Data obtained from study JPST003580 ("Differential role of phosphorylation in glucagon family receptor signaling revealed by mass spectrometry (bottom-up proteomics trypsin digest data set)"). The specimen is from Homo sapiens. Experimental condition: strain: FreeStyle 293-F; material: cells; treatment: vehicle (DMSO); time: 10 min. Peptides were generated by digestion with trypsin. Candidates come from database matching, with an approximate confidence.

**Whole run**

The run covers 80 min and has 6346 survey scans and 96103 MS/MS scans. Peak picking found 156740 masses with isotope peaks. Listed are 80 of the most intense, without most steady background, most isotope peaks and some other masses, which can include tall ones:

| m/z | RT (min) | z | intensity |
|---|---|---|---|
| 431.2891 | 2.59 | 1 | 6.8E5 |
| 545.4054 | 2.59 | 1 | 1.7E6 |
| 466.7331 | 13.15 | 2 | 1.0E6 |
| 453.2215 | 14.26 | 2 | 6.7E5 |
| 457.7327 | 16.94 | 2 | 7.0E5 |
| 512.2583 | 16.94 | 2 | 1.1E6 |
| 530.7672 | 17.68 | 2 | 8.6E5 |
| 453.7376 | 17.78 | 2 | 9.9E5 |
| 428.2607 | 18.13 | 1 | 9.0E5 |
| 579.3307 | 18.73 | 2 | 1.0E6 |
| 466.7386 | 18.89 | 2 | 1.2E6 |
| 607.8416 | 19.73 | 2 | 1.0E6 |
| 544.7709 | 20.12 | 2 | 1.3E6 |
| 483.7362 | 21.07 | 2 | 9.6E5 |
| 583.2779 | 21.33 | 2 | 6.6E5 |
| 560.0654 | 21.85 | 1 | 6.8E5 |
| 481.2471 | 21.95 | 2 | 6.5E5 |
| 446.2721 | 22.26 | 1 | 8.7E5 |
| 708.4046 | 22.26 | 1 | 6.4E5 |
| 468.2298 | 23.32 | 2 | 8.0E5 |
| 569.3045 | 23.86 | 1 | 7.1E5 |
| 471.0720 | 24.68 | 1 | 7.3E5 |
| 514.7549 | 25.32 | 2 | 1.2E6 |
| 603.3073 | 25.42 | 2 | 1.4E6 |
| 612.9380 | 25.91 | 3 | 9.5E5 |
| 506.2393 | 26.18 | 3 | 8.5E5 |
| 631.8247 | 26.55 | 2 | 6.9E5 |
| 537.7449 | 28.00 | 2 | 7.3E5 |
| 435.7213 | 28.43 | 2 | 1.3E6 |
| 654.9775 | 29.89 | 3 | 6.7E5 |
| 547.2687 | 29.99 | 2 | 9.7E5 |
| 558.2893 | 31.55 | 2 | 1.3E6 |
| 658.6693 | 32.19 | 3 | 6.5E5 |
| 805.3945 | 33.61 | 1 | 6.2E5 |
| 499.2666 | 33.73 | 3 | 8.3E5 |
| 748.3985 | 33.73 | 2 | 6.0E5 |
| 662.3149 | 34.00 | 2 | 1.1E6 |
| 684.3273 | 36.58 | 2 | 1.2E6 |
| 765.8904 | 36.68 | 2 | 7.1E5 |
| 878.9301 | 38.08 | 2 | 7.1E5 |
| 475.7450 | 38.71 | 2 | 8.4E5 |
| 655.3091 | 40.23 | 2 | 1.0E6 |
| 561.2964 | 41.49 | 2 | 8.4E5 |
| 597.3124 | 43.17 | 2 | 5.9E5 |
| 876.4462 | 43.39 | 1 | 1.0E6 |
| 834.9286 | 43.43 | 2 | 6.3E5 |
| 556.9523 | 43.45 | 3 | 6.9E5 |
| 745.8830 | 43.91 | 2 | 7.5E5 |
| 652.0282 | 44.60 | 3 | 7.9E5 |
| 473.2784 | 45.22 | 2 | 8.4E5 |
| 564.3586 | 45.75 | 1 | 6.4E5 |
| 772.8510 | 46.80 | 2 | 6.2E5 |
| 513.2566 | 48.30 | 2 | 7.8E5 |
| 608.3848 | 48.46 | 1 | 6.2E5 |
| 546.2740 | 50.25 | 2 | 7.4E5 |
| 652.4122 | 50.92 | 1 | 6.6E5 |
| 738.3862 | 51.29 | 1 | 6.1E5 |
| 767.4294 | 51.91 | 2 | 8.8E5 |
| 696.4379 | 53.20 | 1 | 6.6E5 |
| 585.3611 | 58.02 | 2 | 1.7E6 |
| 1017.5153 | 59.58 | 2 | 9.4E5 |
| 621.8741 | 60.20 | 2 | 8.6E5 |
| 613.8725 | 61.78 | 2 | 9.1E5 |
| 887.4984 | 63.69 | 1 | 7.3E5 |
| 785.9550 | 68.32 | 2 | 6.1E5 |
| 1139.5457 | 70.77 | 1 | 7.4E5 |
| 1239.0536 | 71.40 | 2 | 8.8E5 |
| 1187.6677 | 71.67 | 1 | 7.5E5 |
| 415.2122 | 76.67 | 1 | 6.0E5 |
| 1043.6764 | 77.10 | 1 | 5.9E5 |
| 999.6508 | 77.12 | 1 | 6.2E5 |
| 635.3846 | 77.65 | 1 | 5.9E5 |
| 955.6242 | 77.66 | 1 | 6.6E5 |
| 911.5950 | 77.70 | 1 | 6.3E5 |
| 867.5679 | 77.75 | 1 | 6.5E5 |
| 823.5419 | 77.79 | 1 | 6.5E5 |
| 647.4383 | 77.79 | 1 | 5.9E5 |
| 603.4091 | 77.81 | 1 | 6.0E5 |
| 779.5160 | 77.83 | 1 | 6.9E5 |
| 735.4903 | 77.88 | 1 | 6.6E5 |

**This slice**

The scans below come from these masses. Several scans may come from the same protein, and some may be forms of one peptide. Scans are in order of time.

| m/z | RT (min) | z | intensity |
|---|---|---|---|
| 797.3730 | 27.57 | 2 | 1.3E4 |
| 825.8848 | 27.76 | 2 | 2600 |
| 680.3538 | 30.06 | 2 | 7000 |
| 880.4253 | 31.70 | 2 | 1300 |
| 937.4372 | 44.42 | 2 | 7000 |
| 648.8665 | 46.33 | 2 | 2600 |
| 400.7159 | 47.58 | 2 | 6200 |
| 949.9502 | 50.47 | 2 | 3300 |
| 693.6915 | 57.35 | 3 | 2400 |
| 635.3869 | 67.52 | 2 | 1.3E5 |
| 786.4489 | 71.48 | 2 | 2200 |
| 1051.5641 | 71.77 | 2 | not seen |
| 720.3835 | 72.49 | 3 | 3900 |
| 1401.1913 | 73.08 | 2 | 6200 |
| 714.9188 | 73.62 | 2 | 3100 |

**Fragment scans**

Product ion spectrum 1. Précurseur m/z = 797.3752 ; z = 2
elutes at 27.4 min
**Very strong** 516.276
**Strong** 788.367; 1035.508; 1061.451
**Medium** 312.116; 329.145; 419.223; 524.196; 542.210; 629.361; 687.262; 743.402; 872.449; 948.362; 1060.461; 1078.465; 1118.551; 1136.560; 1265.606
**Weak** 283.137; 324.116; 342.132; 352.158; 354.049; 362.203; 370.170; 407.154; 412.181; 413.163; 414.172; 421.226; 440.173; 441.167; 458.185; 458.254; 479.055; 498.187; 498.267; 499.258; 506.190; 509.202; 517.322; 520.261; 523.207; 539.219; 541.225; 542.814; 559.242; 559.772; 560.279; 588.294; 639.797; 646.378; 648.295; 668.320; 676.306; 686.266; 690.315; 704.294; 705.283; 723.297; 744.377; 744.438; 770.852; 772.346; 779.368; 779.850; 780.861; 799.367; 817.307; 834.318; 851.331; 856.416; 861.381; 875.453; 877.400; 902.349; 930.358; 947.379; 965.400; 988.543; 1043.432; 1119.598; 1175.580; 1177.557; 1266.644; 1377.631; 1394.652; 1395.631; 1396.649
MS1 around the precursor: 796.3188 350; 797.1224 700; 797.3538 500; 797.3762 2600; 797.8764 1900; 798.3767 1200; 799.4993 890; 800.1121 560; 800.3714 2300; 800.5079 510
Fragment matches: {"y3 +QSK": 362.203, "y4 +G": 419.223, "y5 +P": 516.276, "y6 +I": 629.361, "y7 +N": 743.402, "y8 +E": 872.449, "y9 +Y": 1035.508, "y10 +T": 1136.560, "y11 +E": 1265.606, "y12 +E": 1394.652, "b3 +QAE": 329.145, "b4 +E": 458.185, "b5 +T": 559.242, "b7 +YE": 851.331, "b8 +N": 965.400, "b9 +I": 1078.465, "y5-H2O": 498.267, "y5-NH3": 499.258, "y10-H2O": 1118.551, "y10-H2O++": 559.772, "y10-NH3++": 560.279, "y12-NH3": 1377.631, "b3-NH3": 312.116, "b4-H2O": 440.173, "b4-NH3": 441.167, "b5-H2O": 541.225, "b5-NH3": 542.210, "b6-H2O": 704.294, "b6-NH3": 705.283, "b7-NH3": 834.318, "b8-H2O": 947.379, "b8-NH3": 948.362, "b9-H2O": 1060.461, "b9-NH3": 1061.451, "precursor-H2O++": 788.367, "int. PGQ": 283.137, "int. PGQS": 370.170, "int. YEN": 407.154}
Peptide call: QAEETYENIPGQSK
Probability: 99%
Protein: Importin-5 (IPO5, O00410)

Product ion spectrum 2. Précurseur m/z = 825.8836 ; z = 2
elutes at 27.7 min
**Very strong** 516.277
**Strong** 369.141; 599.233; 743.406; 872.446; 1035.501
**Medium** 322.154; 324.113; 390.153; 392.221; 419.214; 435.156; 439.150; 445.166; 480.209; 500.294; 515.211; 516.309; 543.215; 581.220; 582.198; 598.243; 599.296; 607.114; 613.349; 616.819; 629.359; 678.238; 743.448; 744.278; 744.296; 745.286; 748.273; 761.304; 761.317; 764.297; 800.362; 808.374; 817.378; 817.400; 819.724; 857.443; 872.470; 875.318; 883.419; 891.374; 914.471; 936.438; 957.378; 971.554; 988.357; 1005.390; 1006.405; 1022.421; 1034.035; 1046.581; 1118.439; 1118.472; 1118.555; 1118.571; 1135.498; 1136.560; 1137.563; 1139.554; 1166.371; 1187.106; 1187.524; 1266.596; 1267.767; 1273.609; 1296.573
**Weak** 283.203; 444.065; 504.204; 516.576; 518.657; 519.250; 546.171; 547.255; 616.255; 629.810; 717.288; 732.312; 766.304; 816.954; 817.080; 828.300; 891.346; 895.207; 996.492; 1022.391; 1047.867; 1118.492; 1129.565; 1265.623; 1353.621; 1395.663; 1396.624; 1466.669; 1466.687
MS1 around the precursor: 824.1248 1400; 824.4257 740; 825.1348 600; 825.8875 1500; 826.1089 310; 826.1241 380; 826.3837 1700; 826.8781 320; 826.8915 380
Compared with scan 1, this peptide measures about 57.02 Da heavier. The peaks in common include scan 1's y5, y6, y7, y8, y9, y10 and y11. Moved by the same mass: scan 1's b4 to 515.211, b5 to 616.255, b9 to 1135.498.
Fragment matches: {"y5": 516.277, "y6 +I": 629.359, "y7 +N": 743.406, "y8 +E": 872.446, "y9 +Y": 1035.501, "y10 +T": 1136.560, "y11 +E": 1265.623, "b4": 515.211, "b5 +T": 616.255, "b8 +YEN": 1022.391, "b9 +I": 1135.498, "y10-H2O": 1118.555, "b3-NH3": 369.141, "b5-H2O": 598.243, "b5-NH3": 599.233, "b6-H2O": 761.304, "b7-NH3": 891.346, "b8-NH3": 1005.390, "b9-NH3": 1118.472, "precursor-NH3++": 817.378}
Peptide call: [Carbamidomethyl]-QAEETYENIPGQSK
Probability: 55%
Close rivals: QAE[Carbamidomethyl]ETYENIPGQSK 10%
Protein: Importin-5 (IPO5, O00410), if the peptide is right

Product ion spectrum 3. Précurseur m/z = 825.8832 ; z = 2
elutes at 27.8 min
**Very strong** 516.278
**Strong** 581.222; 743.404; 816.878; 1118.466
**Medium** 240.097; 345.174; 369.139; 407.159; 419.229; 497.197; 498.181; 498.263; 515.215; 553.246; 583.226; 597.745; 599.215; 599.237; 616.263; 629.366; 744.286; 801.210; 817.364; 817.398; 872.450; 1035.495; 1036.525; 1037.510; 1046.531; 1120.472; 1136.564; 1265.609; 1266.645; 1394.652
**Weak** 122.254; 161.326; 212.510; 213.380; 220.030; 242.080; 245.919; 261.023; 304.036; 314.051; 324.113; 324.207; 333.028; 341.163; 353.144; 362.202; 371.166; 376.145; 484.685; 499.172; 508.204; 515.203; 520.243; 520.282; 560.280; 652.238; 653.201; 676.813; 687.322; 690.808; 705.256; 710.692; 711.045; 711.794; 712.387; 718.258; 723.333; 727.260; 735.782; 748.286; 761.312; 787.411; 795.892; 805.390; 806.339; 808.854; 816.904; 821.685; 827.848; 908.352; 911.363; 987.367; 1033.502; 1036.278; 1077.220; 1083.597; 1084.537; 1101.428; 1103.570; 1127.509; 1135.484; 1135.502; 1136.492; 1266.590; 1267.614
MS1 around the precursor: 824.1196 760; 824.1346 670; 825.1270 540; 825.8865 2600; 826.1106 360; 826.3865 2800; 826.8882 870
Fragment matches: {"y3 +QSK": 362.202, "y4 +G": 419.229, "y5 +P": 516.278, "y6 +I": 629.366, "y7 +N": 743.404, "y8 +E": 872.450, "y9 +Y": 1035.495, "y10 +T": 1136.564, "y11 +E": 1265.609, "y12 +E": 1394.652, "b4": 515.215, "b5 +T": 616.263, "b7 +YE": 908.352, "b9 +NI": 1135.484, "y3-NH3": 345.174, "y5-H2O": 498.263, "y10-NH3++": 560.280, "b2-NH3": 240.097, "b3-NH3": 369.139, "b4-H2O": 497.197, "b4-NH3": 498.181, "b5-NH3": 599.237, "b6-H2O": 761.312, "b9-NH3": 1118.466, "precursor-H2O++": 816.878, "precursor-NH3++": 817.364, "int. YEN": 407.159, "int. TYEN": 508.204, "int. YENI": 520.243, "b9 13C": 1136.492}
Peptide call: [Carbamidomethyl]-QAEETYENIPGQSK
Probability: 45%
Protein: Importin-5 (IPO5, O00410), if the peptide is right

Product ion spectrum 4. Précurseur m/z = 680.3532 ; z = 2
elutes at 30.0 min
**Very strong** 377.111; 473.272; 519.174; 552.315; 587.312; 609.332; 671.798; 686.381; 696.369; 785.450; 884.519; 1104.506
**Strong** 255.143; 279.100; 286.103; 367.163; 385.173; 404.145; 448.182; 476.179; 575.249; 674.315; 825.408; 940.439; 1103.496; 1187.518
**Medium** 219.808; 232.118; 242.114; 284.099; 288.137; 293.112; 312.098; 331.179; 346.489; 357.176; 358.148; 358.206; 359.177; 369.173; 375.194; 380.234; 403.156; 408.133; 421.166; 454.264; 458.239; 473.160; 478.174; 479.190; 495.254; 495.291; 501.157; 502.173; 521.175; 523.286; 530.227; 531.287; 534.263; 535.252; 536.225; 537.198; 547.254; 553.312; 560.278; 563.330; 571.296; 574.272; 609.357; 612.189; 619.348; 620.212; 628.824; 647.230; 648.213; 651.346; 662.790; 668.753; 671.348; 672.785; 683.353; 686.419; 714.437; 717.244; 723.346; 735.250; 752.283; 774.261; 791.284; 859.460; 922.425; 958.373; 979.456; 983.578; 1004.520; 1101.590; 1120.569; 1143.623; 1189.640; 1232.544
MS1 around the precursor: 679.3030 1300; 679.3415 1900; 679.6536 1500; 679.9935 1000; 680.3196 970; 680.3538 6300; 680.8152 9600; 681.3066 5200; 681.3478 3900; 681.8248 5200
Fragment matches: {"y4": 473.272, "y5 +N": 587.312, "y6 +V": 686.381, "y7 +V": 785.450, "y8 +V": 884.519, "y9 +V": 983.578, "y10 +C[Carbamidomethyl]": 1143.623, "b3 +TDC[Carbamidomethyl]": 377.111, "b4 +V": 476.179, "b5 +V": 575.249, "b6 +V": 674.315, "y3-H2O": 358.206, "a4": 448.182, "a5": 547.254, "precursor-H2O++": 671.348, "int. C[Carbamidomethyl]VV": 359.177, "int. C[Carbamidomethyl]VVV": 458.239}
Peptide call: TDC[Carbamidomethyl]VVVVNPQTK
Probability: 99%
Protein: Heterogeneous nuclear ribonucleoprotein A0 (HNRNPA0, Q13151)

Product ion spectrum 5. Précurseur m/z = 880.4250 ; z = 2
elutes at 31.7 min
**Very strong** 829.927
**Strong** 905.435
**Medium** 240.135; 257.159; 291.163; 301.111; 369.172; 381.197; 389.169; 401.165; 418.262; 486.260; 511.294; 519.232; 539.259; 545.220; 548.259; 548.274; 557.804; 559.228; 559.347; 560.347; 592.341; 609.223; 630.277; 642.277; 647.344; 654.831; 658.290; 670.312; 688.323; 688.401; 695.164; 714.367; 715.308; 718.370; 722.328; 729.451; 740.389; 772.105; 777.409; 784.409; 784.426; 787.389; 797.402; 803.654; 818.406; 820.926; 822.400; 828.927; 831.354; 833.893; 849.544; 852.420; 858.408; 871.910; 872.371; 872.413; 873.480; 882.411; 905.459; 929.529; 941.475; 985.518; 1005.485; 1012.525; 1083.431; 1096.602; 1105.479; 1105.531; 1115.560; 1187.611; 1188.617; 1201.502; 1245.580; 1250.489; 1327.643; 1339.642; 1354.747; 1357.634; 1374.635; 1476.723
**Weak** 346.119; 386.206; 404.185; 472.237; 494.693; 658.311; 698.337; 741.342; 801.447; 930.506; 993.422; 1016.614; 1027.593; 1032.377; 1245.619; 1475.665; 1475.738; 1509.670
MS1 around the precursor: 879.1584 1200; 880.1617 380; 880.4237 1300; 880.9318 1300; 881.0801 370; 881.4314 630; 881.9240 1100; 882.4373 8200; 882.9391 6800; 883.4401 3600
Fragment matches: {"y5": 559.347, "y7 +NQ": 801.447, "y11": 1245.619, "y12 +E": 1374.635, "b3 +[Carbamidomethyl]-NLT": 386.206, "b5 +ED": 630.277, "b7 +NS": 831.354, "b10 +QNQ": 1201.502, "y7-NH3": 784.426, "y12-NH3": 1357.634, "b3-NH3": 369.172, "a2": 257.159, "precursor-NH3++": 871.910, "precursor-NH3++ 13C": 872.413}
Peptide call: [Carbamidomethyl]-NLTEDNSQNQDLIAK
Probability: 40%
Protein: Ataxin-10 (ATXN10, Q9UBB4), if the peptide is right

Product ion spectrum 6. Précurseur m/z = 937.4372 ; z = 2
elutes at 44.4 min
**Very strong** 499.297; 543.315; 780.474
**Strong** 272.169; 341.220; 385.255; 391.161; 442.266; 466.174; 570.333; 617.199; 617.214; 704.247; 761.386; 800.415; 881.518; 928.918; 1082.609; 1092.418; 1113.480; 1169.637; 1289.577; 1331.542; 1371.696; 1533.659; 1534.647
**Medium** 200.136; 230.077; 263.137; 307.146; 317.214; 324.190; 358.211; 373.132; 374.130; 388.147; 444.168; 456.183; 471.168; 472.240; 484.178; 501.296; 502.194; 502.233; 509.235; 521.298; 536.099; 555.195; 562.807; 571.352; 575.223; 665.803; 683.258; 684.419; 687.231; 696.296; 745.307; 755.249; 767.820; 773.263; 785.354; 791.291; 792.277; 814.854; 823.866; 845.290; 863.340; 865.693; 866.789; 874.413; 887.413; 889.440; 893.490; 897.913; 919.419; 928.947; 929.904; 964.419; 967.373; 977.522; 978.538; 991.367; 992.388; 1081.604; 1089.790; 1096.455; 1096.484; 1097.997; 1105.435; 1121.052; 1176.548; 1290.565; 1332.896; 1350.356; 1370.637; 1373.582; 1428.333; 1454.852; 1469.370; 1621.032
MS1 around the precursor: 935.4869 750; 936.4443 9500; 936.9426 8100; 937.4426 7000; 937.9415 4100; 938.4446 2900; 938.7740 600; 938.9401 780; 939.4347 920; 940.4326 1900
Fragment matches: {"y3 +GLK": 317.214, "y5 +PE": 543.315, "y6 +W[Dioxidation]": 761.386, "y7 +Q": 889.440, "y11": 1289.577, "y13 +DE": 1533.659, "y14++ +I": 823.866, "b3 +NLI": 341.220, "b10": 1113.480, "b11 +W[Dioxidation]": 1331.542, "y14-H2O++": 814.854, "b3-NH3": 324.190, "b10-NH3": 1096.455, "a2": 200.136, "precursor-NH3++": 928.918}
Peptide call: NLIDEDGNNQW[Dioxidation]PEGLK
Probability: 40%
Protein: Importin-5 (IPO5, O00410), if the peptide is right

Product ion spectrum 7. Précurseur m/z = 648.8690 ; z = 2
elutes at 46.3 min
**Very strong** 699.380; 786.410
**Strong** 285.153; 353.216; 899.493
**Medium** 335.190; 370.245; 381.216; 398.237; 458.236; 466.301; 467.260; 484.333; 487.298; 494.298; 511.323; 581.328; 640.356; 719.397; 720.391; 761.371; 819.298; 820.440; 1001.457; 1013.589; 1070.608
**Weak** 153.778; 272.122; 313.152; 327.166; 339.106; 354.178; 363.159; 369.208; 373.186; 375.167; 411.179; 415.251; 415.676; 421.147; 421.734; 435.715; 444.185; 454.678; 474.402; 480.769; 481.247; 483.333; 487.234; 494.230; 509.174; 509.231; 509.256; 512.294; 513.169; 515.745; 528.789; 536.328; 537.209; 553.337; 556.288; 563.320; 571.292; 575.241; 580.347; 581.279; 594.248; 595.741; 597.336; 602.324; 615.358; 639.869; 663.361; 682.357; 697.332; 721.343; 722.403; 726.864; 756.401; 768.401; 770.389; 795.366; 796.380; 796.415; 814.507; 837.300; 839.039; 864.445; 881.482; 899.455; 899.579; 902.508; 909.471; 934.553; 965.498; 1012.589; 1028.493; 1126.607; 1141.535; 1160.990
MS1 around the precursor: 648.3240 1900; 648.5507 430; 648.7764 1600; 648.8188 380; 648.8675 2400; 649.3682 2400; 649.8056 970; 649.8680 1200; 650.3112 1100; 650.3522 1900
Fragment matches: {"y4": 487.298, "y5 +D": 602.324, "y6 +P": 699.380, "y7 +S": 786.410, "y8 +L": 899.493, "y9 +L": 1012.589, "y10 +N": 1126.607, "b3 +LGN": 285.153, "b4 +L": 398.237, "b5 +L": 511.323, "y6-NH3": 682.357, "y7-H2O": 768.401, "y8-H2O": 881.482, "b4-NH3": 381.216, "b5-NH3": 494.298, "b6-H2O": 580.347, "b6-NH3": 581.328, "a4": 370.245, "precursor-H2O++": 639.869, "precursor-NH3++": 640.356}
Peptide call: LGNLLSPDNVVR
Probability: 99%
Protein: Importin-5 (IPO5, O00410)

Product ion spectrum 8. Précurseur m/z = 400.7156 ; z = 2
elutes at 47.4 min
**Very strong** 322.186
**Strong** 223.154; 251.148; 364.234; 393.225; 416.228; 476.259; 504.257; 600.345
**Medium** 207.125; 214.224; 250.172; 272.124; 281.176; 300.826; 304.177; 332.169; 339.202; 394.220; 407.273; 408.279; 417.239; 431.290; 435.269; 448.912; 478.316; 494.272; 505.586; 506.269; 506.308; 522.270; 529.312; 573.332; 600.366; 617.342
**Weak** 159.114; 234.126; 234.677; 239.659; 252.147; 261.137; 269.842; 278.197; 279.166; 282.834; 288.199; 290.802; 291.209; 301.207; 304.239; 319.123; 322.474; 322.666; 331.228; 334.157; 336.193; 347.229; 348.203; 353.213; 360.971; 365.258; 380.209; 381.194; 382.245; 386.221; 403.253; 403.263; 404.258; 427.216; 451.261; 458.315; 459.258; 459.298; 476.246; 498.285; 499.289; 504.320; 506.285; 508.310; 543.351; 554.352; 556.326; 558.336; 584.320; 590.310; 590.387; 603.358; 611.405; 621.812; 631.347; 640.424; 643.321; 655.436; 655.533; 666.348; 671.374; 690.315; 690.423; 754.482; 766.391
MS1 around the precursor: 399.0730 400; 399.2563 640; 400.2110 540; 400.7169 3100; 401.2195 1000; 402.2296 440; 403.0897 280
Fragment matches: {"y2 +IF": 279.166, "y3 +H": 416.228, "y4 +L": 529.312, "y5 +A": 600.345, "y6 +A": 671.374, "y6++": 336.193, "b3 +EAA": 272.124, "b5 +LH": 522.270, "b5-H2O": 504.257, "b6-H2O": 617.342, "a5": 494.272, "int. ALH": 322.186, "int. LHI": 364.234, "int. AALH": 393.225, "int. ALHI": 435.269}
Peptide call: EAALHIF
Probability: 95%
Protein: Importin-5 (IPO5, O00410)

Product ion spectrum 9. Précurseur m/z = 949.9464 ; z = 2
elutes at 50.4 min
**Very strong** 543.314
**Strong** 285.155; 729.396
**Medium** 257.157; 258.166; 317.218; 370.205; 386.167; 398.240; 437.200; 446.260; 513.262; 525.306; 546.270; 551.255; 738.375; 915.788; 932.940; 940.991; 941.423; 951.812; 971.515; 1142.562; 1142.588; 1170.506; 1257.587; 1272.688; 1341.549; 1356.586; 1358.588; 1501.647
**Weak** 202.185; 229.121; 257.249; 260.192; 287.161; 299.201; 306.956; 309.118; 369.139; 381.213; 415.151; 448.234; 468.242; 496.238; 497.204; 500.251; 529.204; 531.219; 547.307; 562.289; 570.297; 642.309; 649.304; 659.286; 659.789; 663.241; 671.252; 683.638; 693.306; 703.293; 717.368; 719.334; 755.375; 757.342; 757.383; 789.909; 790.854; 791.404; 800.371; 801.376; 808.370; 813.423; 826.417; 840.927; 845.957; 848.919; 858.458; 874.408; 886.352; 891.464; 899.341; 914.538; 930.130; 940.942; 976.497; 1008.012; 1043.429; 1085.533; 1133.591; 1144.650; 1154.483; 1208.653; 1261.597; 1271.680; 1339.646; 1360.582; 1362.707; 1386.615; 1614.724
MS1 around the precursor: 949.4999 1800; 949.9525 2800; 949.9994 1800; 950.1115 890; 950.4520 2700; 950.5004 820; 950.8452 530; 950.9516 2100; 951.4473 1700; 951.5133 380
Fragment matches: {"y2 +LK": 260.192, "y3 +G": 317.218, "y4 +E": 446.260, "y5 +P": 543.314, "y6 +W": 729.396, "y9 +NNQ": 1085.533, "y10 +G": 1142.562, "y11 +D": 1257.587, "y12 +E": 1386.615, "y13 +D": 1501.647, "y14 +I": 1614.724, "b2 +[Carbamidomethyl]-NL": 285.155, "b3 +I": 398.240, "b4 +D": 513.262, "b5 +E": 642.309, "b6 +D": 757.342, "b10": 1170.506, "b11 +W": 1356.586, "y5-H2O": 525.306, "b3-NH3": 381.213, "b4-NH3": 496.238, "a2": 257.157, "precursor-H2O++": 940.942, "precursor-NH3++": 941.423}
Peptide call: [Carbamidomethyl]-NLIDEDGNNQWPEGLK
Probability: 70%
Protein: Importin-5 (IPO5, O00410), if the peptide is right

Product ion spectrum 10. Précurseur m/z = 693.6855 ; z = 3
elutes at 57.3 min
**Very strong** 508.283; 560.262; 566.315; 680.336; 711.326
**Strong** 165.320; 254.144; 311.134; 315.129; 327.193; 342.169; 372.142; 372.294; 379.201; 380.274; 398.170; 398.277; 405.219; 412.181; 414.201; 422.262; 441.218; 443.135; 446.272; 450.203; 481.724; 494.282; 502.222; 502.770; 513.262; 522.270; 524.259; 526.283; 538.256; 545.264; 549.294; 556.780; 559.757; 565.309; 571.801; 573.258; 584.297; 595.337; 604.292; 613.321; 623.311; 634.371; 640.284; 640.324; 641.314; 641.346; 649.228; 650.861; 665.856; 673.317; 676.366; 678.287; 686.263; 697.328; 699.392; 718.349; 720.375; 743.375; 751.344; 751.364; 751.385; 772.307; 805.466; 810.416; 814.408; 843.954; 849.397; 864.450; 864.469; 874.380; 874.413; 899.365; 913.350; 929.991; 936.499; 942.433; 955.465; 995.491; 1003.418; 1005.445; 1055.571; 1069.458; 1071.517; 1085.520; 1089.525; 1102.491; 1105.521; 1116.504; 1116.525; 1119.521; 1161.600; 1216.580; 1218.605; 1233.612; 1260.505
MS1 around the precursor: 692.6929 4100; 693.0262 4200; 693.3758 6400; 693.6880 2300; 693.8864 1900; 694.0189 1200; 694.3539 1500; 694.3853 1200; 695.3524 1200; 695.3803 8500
Fragment matches: {"y4": 508.283, "y5 +G": 565.309, "y6 +D": 680.336, "y7 +A": 751.364, "y8 +L": 864.450, "y13++": 720.375, "b3 +QHI": 379.201, "b5 +C[Carbamidomethyl]T": 640.284, "b6 +A": 711.326, "b7 +Y": 874.380, "b8 +E": 1003.418, "b8++": 502.222, "b9 +L": 1116.504}
Peptide call: QHIC[Carbamidomethyl]TAYELVLADGSFVR
Probability: 98%
Protein: Delta(24)-sterol reductase (DHCR24, Q15392)

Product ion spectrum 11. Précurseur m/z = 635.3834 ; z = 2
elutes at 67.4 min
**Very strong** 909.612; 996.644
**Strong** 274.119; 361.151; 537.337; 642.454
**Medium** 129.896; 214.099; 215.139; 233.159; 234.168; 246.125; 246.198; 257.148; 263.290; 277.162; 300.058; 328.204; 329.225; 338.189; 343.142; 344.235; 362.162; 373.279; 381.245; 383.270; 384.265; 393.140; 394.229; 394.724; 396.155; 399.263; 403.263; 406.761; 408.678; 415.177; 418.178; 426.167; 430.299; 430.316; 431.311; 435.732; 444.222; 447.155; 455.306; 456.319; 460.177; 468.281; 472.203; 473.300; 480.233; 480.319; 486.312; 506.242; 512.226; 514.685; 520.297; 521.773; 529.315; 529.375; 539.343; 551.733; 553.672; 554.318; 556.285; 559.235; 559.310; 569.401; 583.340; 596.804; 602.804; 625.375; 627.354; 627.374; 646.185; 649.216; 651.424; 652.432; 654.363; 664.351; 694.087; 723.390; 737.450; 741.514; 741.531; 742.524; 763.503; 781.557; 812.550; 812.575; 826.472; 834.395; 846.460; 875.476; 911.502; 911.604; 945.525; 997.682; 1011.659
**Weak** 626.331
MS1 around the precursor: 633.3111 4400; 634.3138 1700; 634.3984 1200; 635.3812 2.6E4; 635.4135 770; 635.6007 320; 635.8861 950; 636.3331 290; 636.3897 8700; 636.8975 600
Fragment matches: {"y3 +LLK": 373.279, "y4 +G": 430.299, "y5 +V": 529.375, "y6 +I": 642.454, "y7 +V": 741.531, "y8 +A": 812.550, "y9 +P": 909.612, "y9++": 455.306, "y10 +S": 996.644, "b2 +C[Carbamidomethyl]L": 274.119, "b3 +S": 361.151, "b3-H2O": 343.142, "b7-H2O": 723.390, "a2": 246.125, "int. PAVI": 381.245, "int. PAVIV": 480.319, "int. PAVIVG": 537.337}
Peptide call: C[Carbamidomethyl]LSPAVIVGLLK
Probability: 99%
Protein: D-3-phosphoglycerate dehydrogenase (PHGDH, O43175)

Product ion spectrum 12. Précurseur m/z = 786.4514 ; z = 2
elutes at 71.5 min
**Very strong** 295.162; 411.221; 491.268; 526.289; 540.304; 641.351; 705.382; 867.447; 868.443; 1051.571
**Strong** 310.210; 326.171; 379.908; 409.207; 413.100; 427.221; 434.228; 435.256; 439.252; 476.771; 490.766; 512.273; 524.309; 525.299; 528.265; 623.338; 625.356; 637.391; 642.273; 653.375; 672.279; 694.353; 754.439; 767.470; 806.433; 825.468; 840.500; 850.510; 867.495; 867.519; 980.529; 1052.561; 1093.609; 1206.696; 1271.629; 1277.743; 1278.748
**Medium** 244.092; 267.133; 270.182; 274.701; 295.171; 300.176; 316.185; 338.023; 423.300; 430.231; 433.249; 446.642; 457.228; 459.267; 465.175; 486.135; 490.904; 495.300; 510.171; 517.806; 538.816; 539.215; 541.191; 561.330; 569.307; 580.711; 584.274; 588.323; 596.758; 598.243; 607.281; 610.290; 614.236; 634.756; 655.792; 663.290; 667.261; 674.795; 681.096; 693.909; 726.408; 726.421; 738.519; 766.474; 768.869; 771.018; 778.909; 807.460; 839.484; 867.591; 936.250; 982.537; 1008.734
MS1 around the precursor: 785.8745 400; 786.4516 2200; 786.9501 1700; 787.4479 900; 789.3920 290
Fragment matches: {"y2 +LY": 295.162, "y6": 705.382, "y7 +T": 806.433, "b4": 423.300, "b6 +ET": 653.375, "b7 +L": 766.474, "b8 +T": 867.519, "b10 +PE": 1093.609, "b11 +I": 1206.696, "b12 +A": 1277.743, "b12 13C": 1278.748}
Peptide call: LIPVETLTPEIALY
Probability: 99%
Protein: Condensin complex subunit 3 (NCAPG, Q9BPX3)

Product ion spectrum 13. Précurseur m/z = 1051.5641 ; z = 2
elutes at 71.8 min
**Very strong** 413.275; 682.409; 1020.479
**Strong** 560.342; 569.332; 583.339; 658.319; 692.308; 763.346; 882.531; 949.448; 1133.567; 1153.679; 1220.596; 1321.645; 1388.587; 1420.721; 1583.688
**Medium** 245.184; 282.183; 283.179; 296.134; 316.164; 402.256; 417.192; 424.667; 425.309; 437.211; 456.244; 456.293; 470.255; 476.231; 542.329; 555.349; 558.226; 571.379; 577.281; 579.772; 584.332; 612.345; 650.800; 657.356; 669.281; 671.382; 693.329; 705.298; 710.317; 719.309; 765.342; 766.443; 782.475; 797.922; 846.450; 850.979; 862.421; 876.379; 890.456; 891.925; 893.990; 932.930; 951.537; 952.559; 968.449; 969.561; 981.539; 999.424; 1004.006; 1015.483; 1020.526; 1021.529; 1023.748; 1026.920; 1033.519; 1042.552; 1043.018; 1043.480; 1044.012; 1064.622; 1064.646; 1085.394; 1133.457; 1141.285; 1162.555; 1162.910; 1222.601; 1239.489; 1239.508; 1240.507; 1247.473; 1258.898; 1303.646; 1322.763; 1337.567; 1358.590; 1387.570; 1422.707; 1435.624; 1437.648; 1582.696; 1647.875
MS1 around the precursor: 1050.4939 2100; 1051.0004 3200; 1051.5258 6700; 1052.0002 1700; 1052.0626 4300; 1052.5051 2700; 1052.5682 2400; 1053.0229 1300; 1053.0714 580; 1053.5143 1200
Fragment matches: {"y4": 476.231, "y5 +T": 577.281, "y6 +D": 692.308, "y7 +A": 763.346, "y8 +V": 862.421, "y9 +S": 949.448, "y10 +A": 1020.479, "y11 +I": 1133.567, "y12 +S": 1220.596, "y13 +T": 1321.645, "y14 +V": 1420.721, "b5": 583.339, "b6 +V": 682.409, "b8 +VT": 882.531, "b9 +S": 969.561, "b11 +IA": 1153.679, "y13-H2O": 1303.646, "b9-H2O": 951.537, "b10-H2O": 1064.646, "b13-NH3": 1322.763, "a5": 555.349, "precursor-H2O++": 1042.552, "int. EQVV": 456.244}
Peptide call: LVLEQVVTSIASVADTAEEK
Probability: 99%
Protein: Importin-5 (IPO5, O00410)

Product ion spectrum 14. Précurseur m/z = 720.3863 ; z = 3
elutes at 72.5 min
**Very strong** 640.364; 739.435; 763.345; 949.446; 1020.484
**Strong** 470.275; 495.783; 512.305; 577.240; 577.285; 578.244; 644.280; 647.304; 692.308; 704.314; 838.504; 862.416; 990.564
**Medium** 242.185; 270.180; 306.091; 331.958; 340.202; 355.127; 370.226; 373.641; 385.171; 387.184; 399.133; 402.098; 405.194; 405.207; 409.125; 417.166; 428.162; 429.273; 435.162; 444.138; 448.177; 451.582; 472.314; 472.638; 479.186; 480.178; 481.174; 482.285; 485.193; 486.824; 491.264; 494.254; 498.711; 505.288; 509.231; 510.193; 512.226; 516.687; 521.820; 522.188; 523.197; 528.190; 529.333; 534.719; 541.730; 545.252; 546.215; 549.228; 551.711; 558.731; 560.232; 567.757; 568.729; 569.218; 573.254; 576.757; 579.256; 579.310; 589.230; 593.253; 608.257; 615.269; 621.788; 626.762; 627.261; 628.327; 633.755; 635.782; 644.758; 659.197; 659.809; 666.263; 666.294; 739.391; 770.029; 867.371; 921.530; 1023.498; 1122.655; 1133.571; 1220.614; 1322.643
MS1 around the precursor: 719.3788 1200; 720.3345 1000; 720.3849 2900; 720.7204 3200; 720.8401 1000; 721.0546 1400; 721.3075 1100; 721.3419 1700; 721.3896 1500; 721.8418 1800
Compared with scan 13, this peptide measures about 57.02 Da heavier. The peaks in common include scan 13's y5, y6, y7, y8, y9, y10, y11 and y12. Moved by the same mass: that scan's b5 to 640.364, b6 to 739.435.
Fragment matches: {"y3 +EEK": 405.194, "y5 +TA": 577.285, "y6 +D": 692.308, "y7 +A": 763.345, "y8 +V": 862.416, "y9 +S": 949.446, "y10 +A": 1020.484, "y11 +I": 1133.571, "y12 +S": 1220.614, "b2 +[Carbamidomethyl]-LV": 270.180, "b4 +LE": 512.305, "b5 +Q": 640.364, "b6 +V": 739.435, "b7 +V": 838.504, "y3-H2O": 387.184, "b8-H2O": 921.530, "b10-NH3": 1122.655, "a2": 242.185}
Peptide call: [Carbamidomethyl]-LVLEQVVTSIASVADTAEEK
Probability: 70%
Protein: Importin-5 (IPO5, O00410), if the peptide is right

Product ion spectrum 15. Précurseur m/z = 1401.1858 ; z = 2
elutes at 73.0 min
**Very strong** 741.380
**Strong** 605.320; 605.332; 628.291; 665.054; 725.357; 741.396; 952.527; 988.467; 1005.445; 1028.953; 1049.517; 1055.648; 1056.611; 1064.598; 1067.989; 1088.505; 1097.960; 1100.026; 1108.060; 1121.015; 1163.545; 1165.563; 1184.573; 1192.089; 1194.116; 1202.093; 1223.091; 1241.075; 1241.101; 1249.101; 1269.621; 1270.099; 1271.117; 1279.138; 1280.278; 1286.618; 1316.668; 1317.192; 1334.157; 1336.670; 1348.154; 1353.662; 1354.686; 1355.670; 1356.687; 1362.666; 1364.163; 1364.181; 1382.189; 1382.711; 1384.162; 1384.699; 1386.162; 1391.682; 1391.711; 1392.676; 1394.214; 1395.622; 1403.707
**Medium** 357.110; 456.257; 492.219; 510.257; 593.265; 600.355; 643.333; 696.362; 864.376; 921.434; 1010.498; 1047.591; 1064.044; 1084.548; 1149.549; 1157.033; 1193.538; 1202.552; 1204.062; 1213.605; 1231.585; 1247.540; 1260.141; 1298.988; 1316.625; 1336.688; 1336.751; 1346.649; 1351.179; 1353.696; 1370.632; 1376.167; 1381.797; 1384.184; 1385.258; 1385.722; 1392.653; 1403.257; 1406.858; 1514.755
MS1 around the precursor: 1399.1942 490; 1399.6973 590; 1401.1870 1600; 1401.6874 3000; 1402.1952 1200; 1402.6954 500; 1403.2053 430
Fragment matches: {"y5": 605.332, "y8 +DSN": 921.434, "y12": 1395.622, "b6": 628.291, "b7 +I": 741.380, "b10 +PLI": 1064.598, "precursor-NH3++": 1392.676}
Peptide call: VNELDGIPLILDNC[Carbamidomethyl]NISDSNPFLTQ
Probability: 75%
Protein: Ataxin-10 (ATXN10, Q9UBB4), if the peptide is right

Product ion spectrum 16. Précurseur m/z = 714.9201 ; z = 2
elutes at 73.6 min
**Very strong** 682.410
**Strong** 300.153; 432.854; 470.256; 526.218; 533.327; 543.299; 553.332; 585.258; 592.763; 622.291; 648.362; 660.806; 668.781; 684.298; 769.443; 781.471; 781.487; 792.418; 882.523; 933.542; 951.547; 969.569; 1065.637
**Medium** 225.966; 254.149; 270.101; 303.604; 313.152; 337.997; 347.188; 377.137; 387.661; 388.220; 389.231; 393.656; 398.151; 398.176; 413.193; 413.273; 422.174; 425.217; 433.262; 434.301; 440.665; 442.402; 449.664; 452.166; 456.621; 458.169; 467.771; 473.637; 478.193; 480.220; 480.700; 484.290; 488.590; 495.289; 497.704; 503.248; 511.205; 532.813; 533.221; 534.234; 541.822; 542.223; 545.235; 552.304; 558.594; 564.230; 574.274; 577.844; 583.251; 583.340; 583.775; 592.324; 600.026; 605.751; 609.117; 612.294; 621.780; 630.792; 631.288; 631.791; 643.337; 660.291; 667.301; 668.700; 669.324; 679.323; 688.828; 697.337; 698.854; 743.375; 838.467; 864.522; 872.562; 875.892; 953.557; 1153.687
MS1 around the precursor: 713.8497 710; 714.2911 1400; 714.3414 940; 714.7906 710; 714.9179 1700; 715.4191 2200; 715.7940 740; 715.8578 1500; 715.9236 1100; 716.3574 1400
Against scan 13, the neutral mass is about 673.29 Da lighter. Shared peaks include that scan's b5, b6, b8, b9 and b11. Shifted by that mass: scan 13's y10 to 347.188 (y4 here), y13 to 648.362 (y7 here).
Fragment matches: {"y4": 347.188, "y7 +TSI": 648.362, "b5": 583.340, "b6 +V": 682.410, "b7 +V": 781.487, "b8 +T": 882.523, "b9 +S": 969.569, "b11 +IA": 1153.687, "b8-H2O": 864.522, "b9-H2O": 951.547, "b10-NH3": 1065.637}
Peptide call: LVLEQVVTSIASVA
Probability: 99%
Protein: Importin-5 (IPO5, O00410)

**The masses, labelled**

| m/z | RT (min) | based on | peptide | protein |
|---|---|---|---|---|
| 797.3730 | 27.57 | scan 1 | QAEETYENIPGQSK | IPO5 |
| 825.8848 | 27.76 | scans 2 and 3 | [Carbamidomethyl]-QAEETYENIPGQSK (uncertain) | IPO5, if the peptide is right |
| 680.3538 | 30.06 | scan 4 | TDC[Carbamidomethyl]VVVVNPQTK | HNRNPA0 |
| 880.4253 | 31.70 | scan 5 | [Carbamidomethyl]-NLTEDNSQNQDLIAK (only a guess) | ATXN10, if the peptide is right |
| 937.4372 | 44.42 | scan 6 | NLIDEDGNNQW[Dioxidation]PEGLK (only a guess) | IPO5, if the peptide is right |
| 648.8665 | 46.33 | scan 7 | LGNLLSPDNVVR | IPO5 |
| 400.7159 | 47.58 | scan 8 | EAALHIF | IPO5 |
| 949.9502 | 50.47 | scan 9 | [Carbamidomethyl]-NLIDEDGNNQWPEGLK (uncertain) | IPO5, if the peptide is right |
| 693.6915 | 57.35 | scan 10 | QHIC[Carbamidomethyl]TAYELVLADGSFVR | DHCR24 |
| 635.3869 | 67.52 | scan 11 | C[Carbamidomethyl]LSPAVIVGLLK | PHGDH |
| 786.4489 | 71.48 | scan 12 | LIPVETLTPEIALY | NCAPG |
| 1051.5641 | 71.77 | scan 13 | LVLEQVVTSIASVADTAEEK | IPO5 |
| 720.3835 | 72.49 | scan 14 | [Carbamidomethyl]-LVLEQVVTSIASVADTAEEK (uncertain) | IPO5, if the peptide is right |
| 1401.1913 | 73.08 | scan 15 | VNELDGIPLILDNC[Carbamidomethyl]NISDSNPFLTQ (uncertain) | ATXN10, if the peptide is right |
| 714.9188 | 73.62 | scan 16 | LVLEQVVTSIASVA | IPO5 |

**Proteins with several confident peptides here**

- Scans 1, 7, 8, 13 and 16: 5 peptides of Importin-5 (IPO5, O00410). These scans cover residues 15-26, 28-41, 149-155 and 507-526 of its 1097 residues. Scans 2, 3, 6, 9 and 14 may belong here too.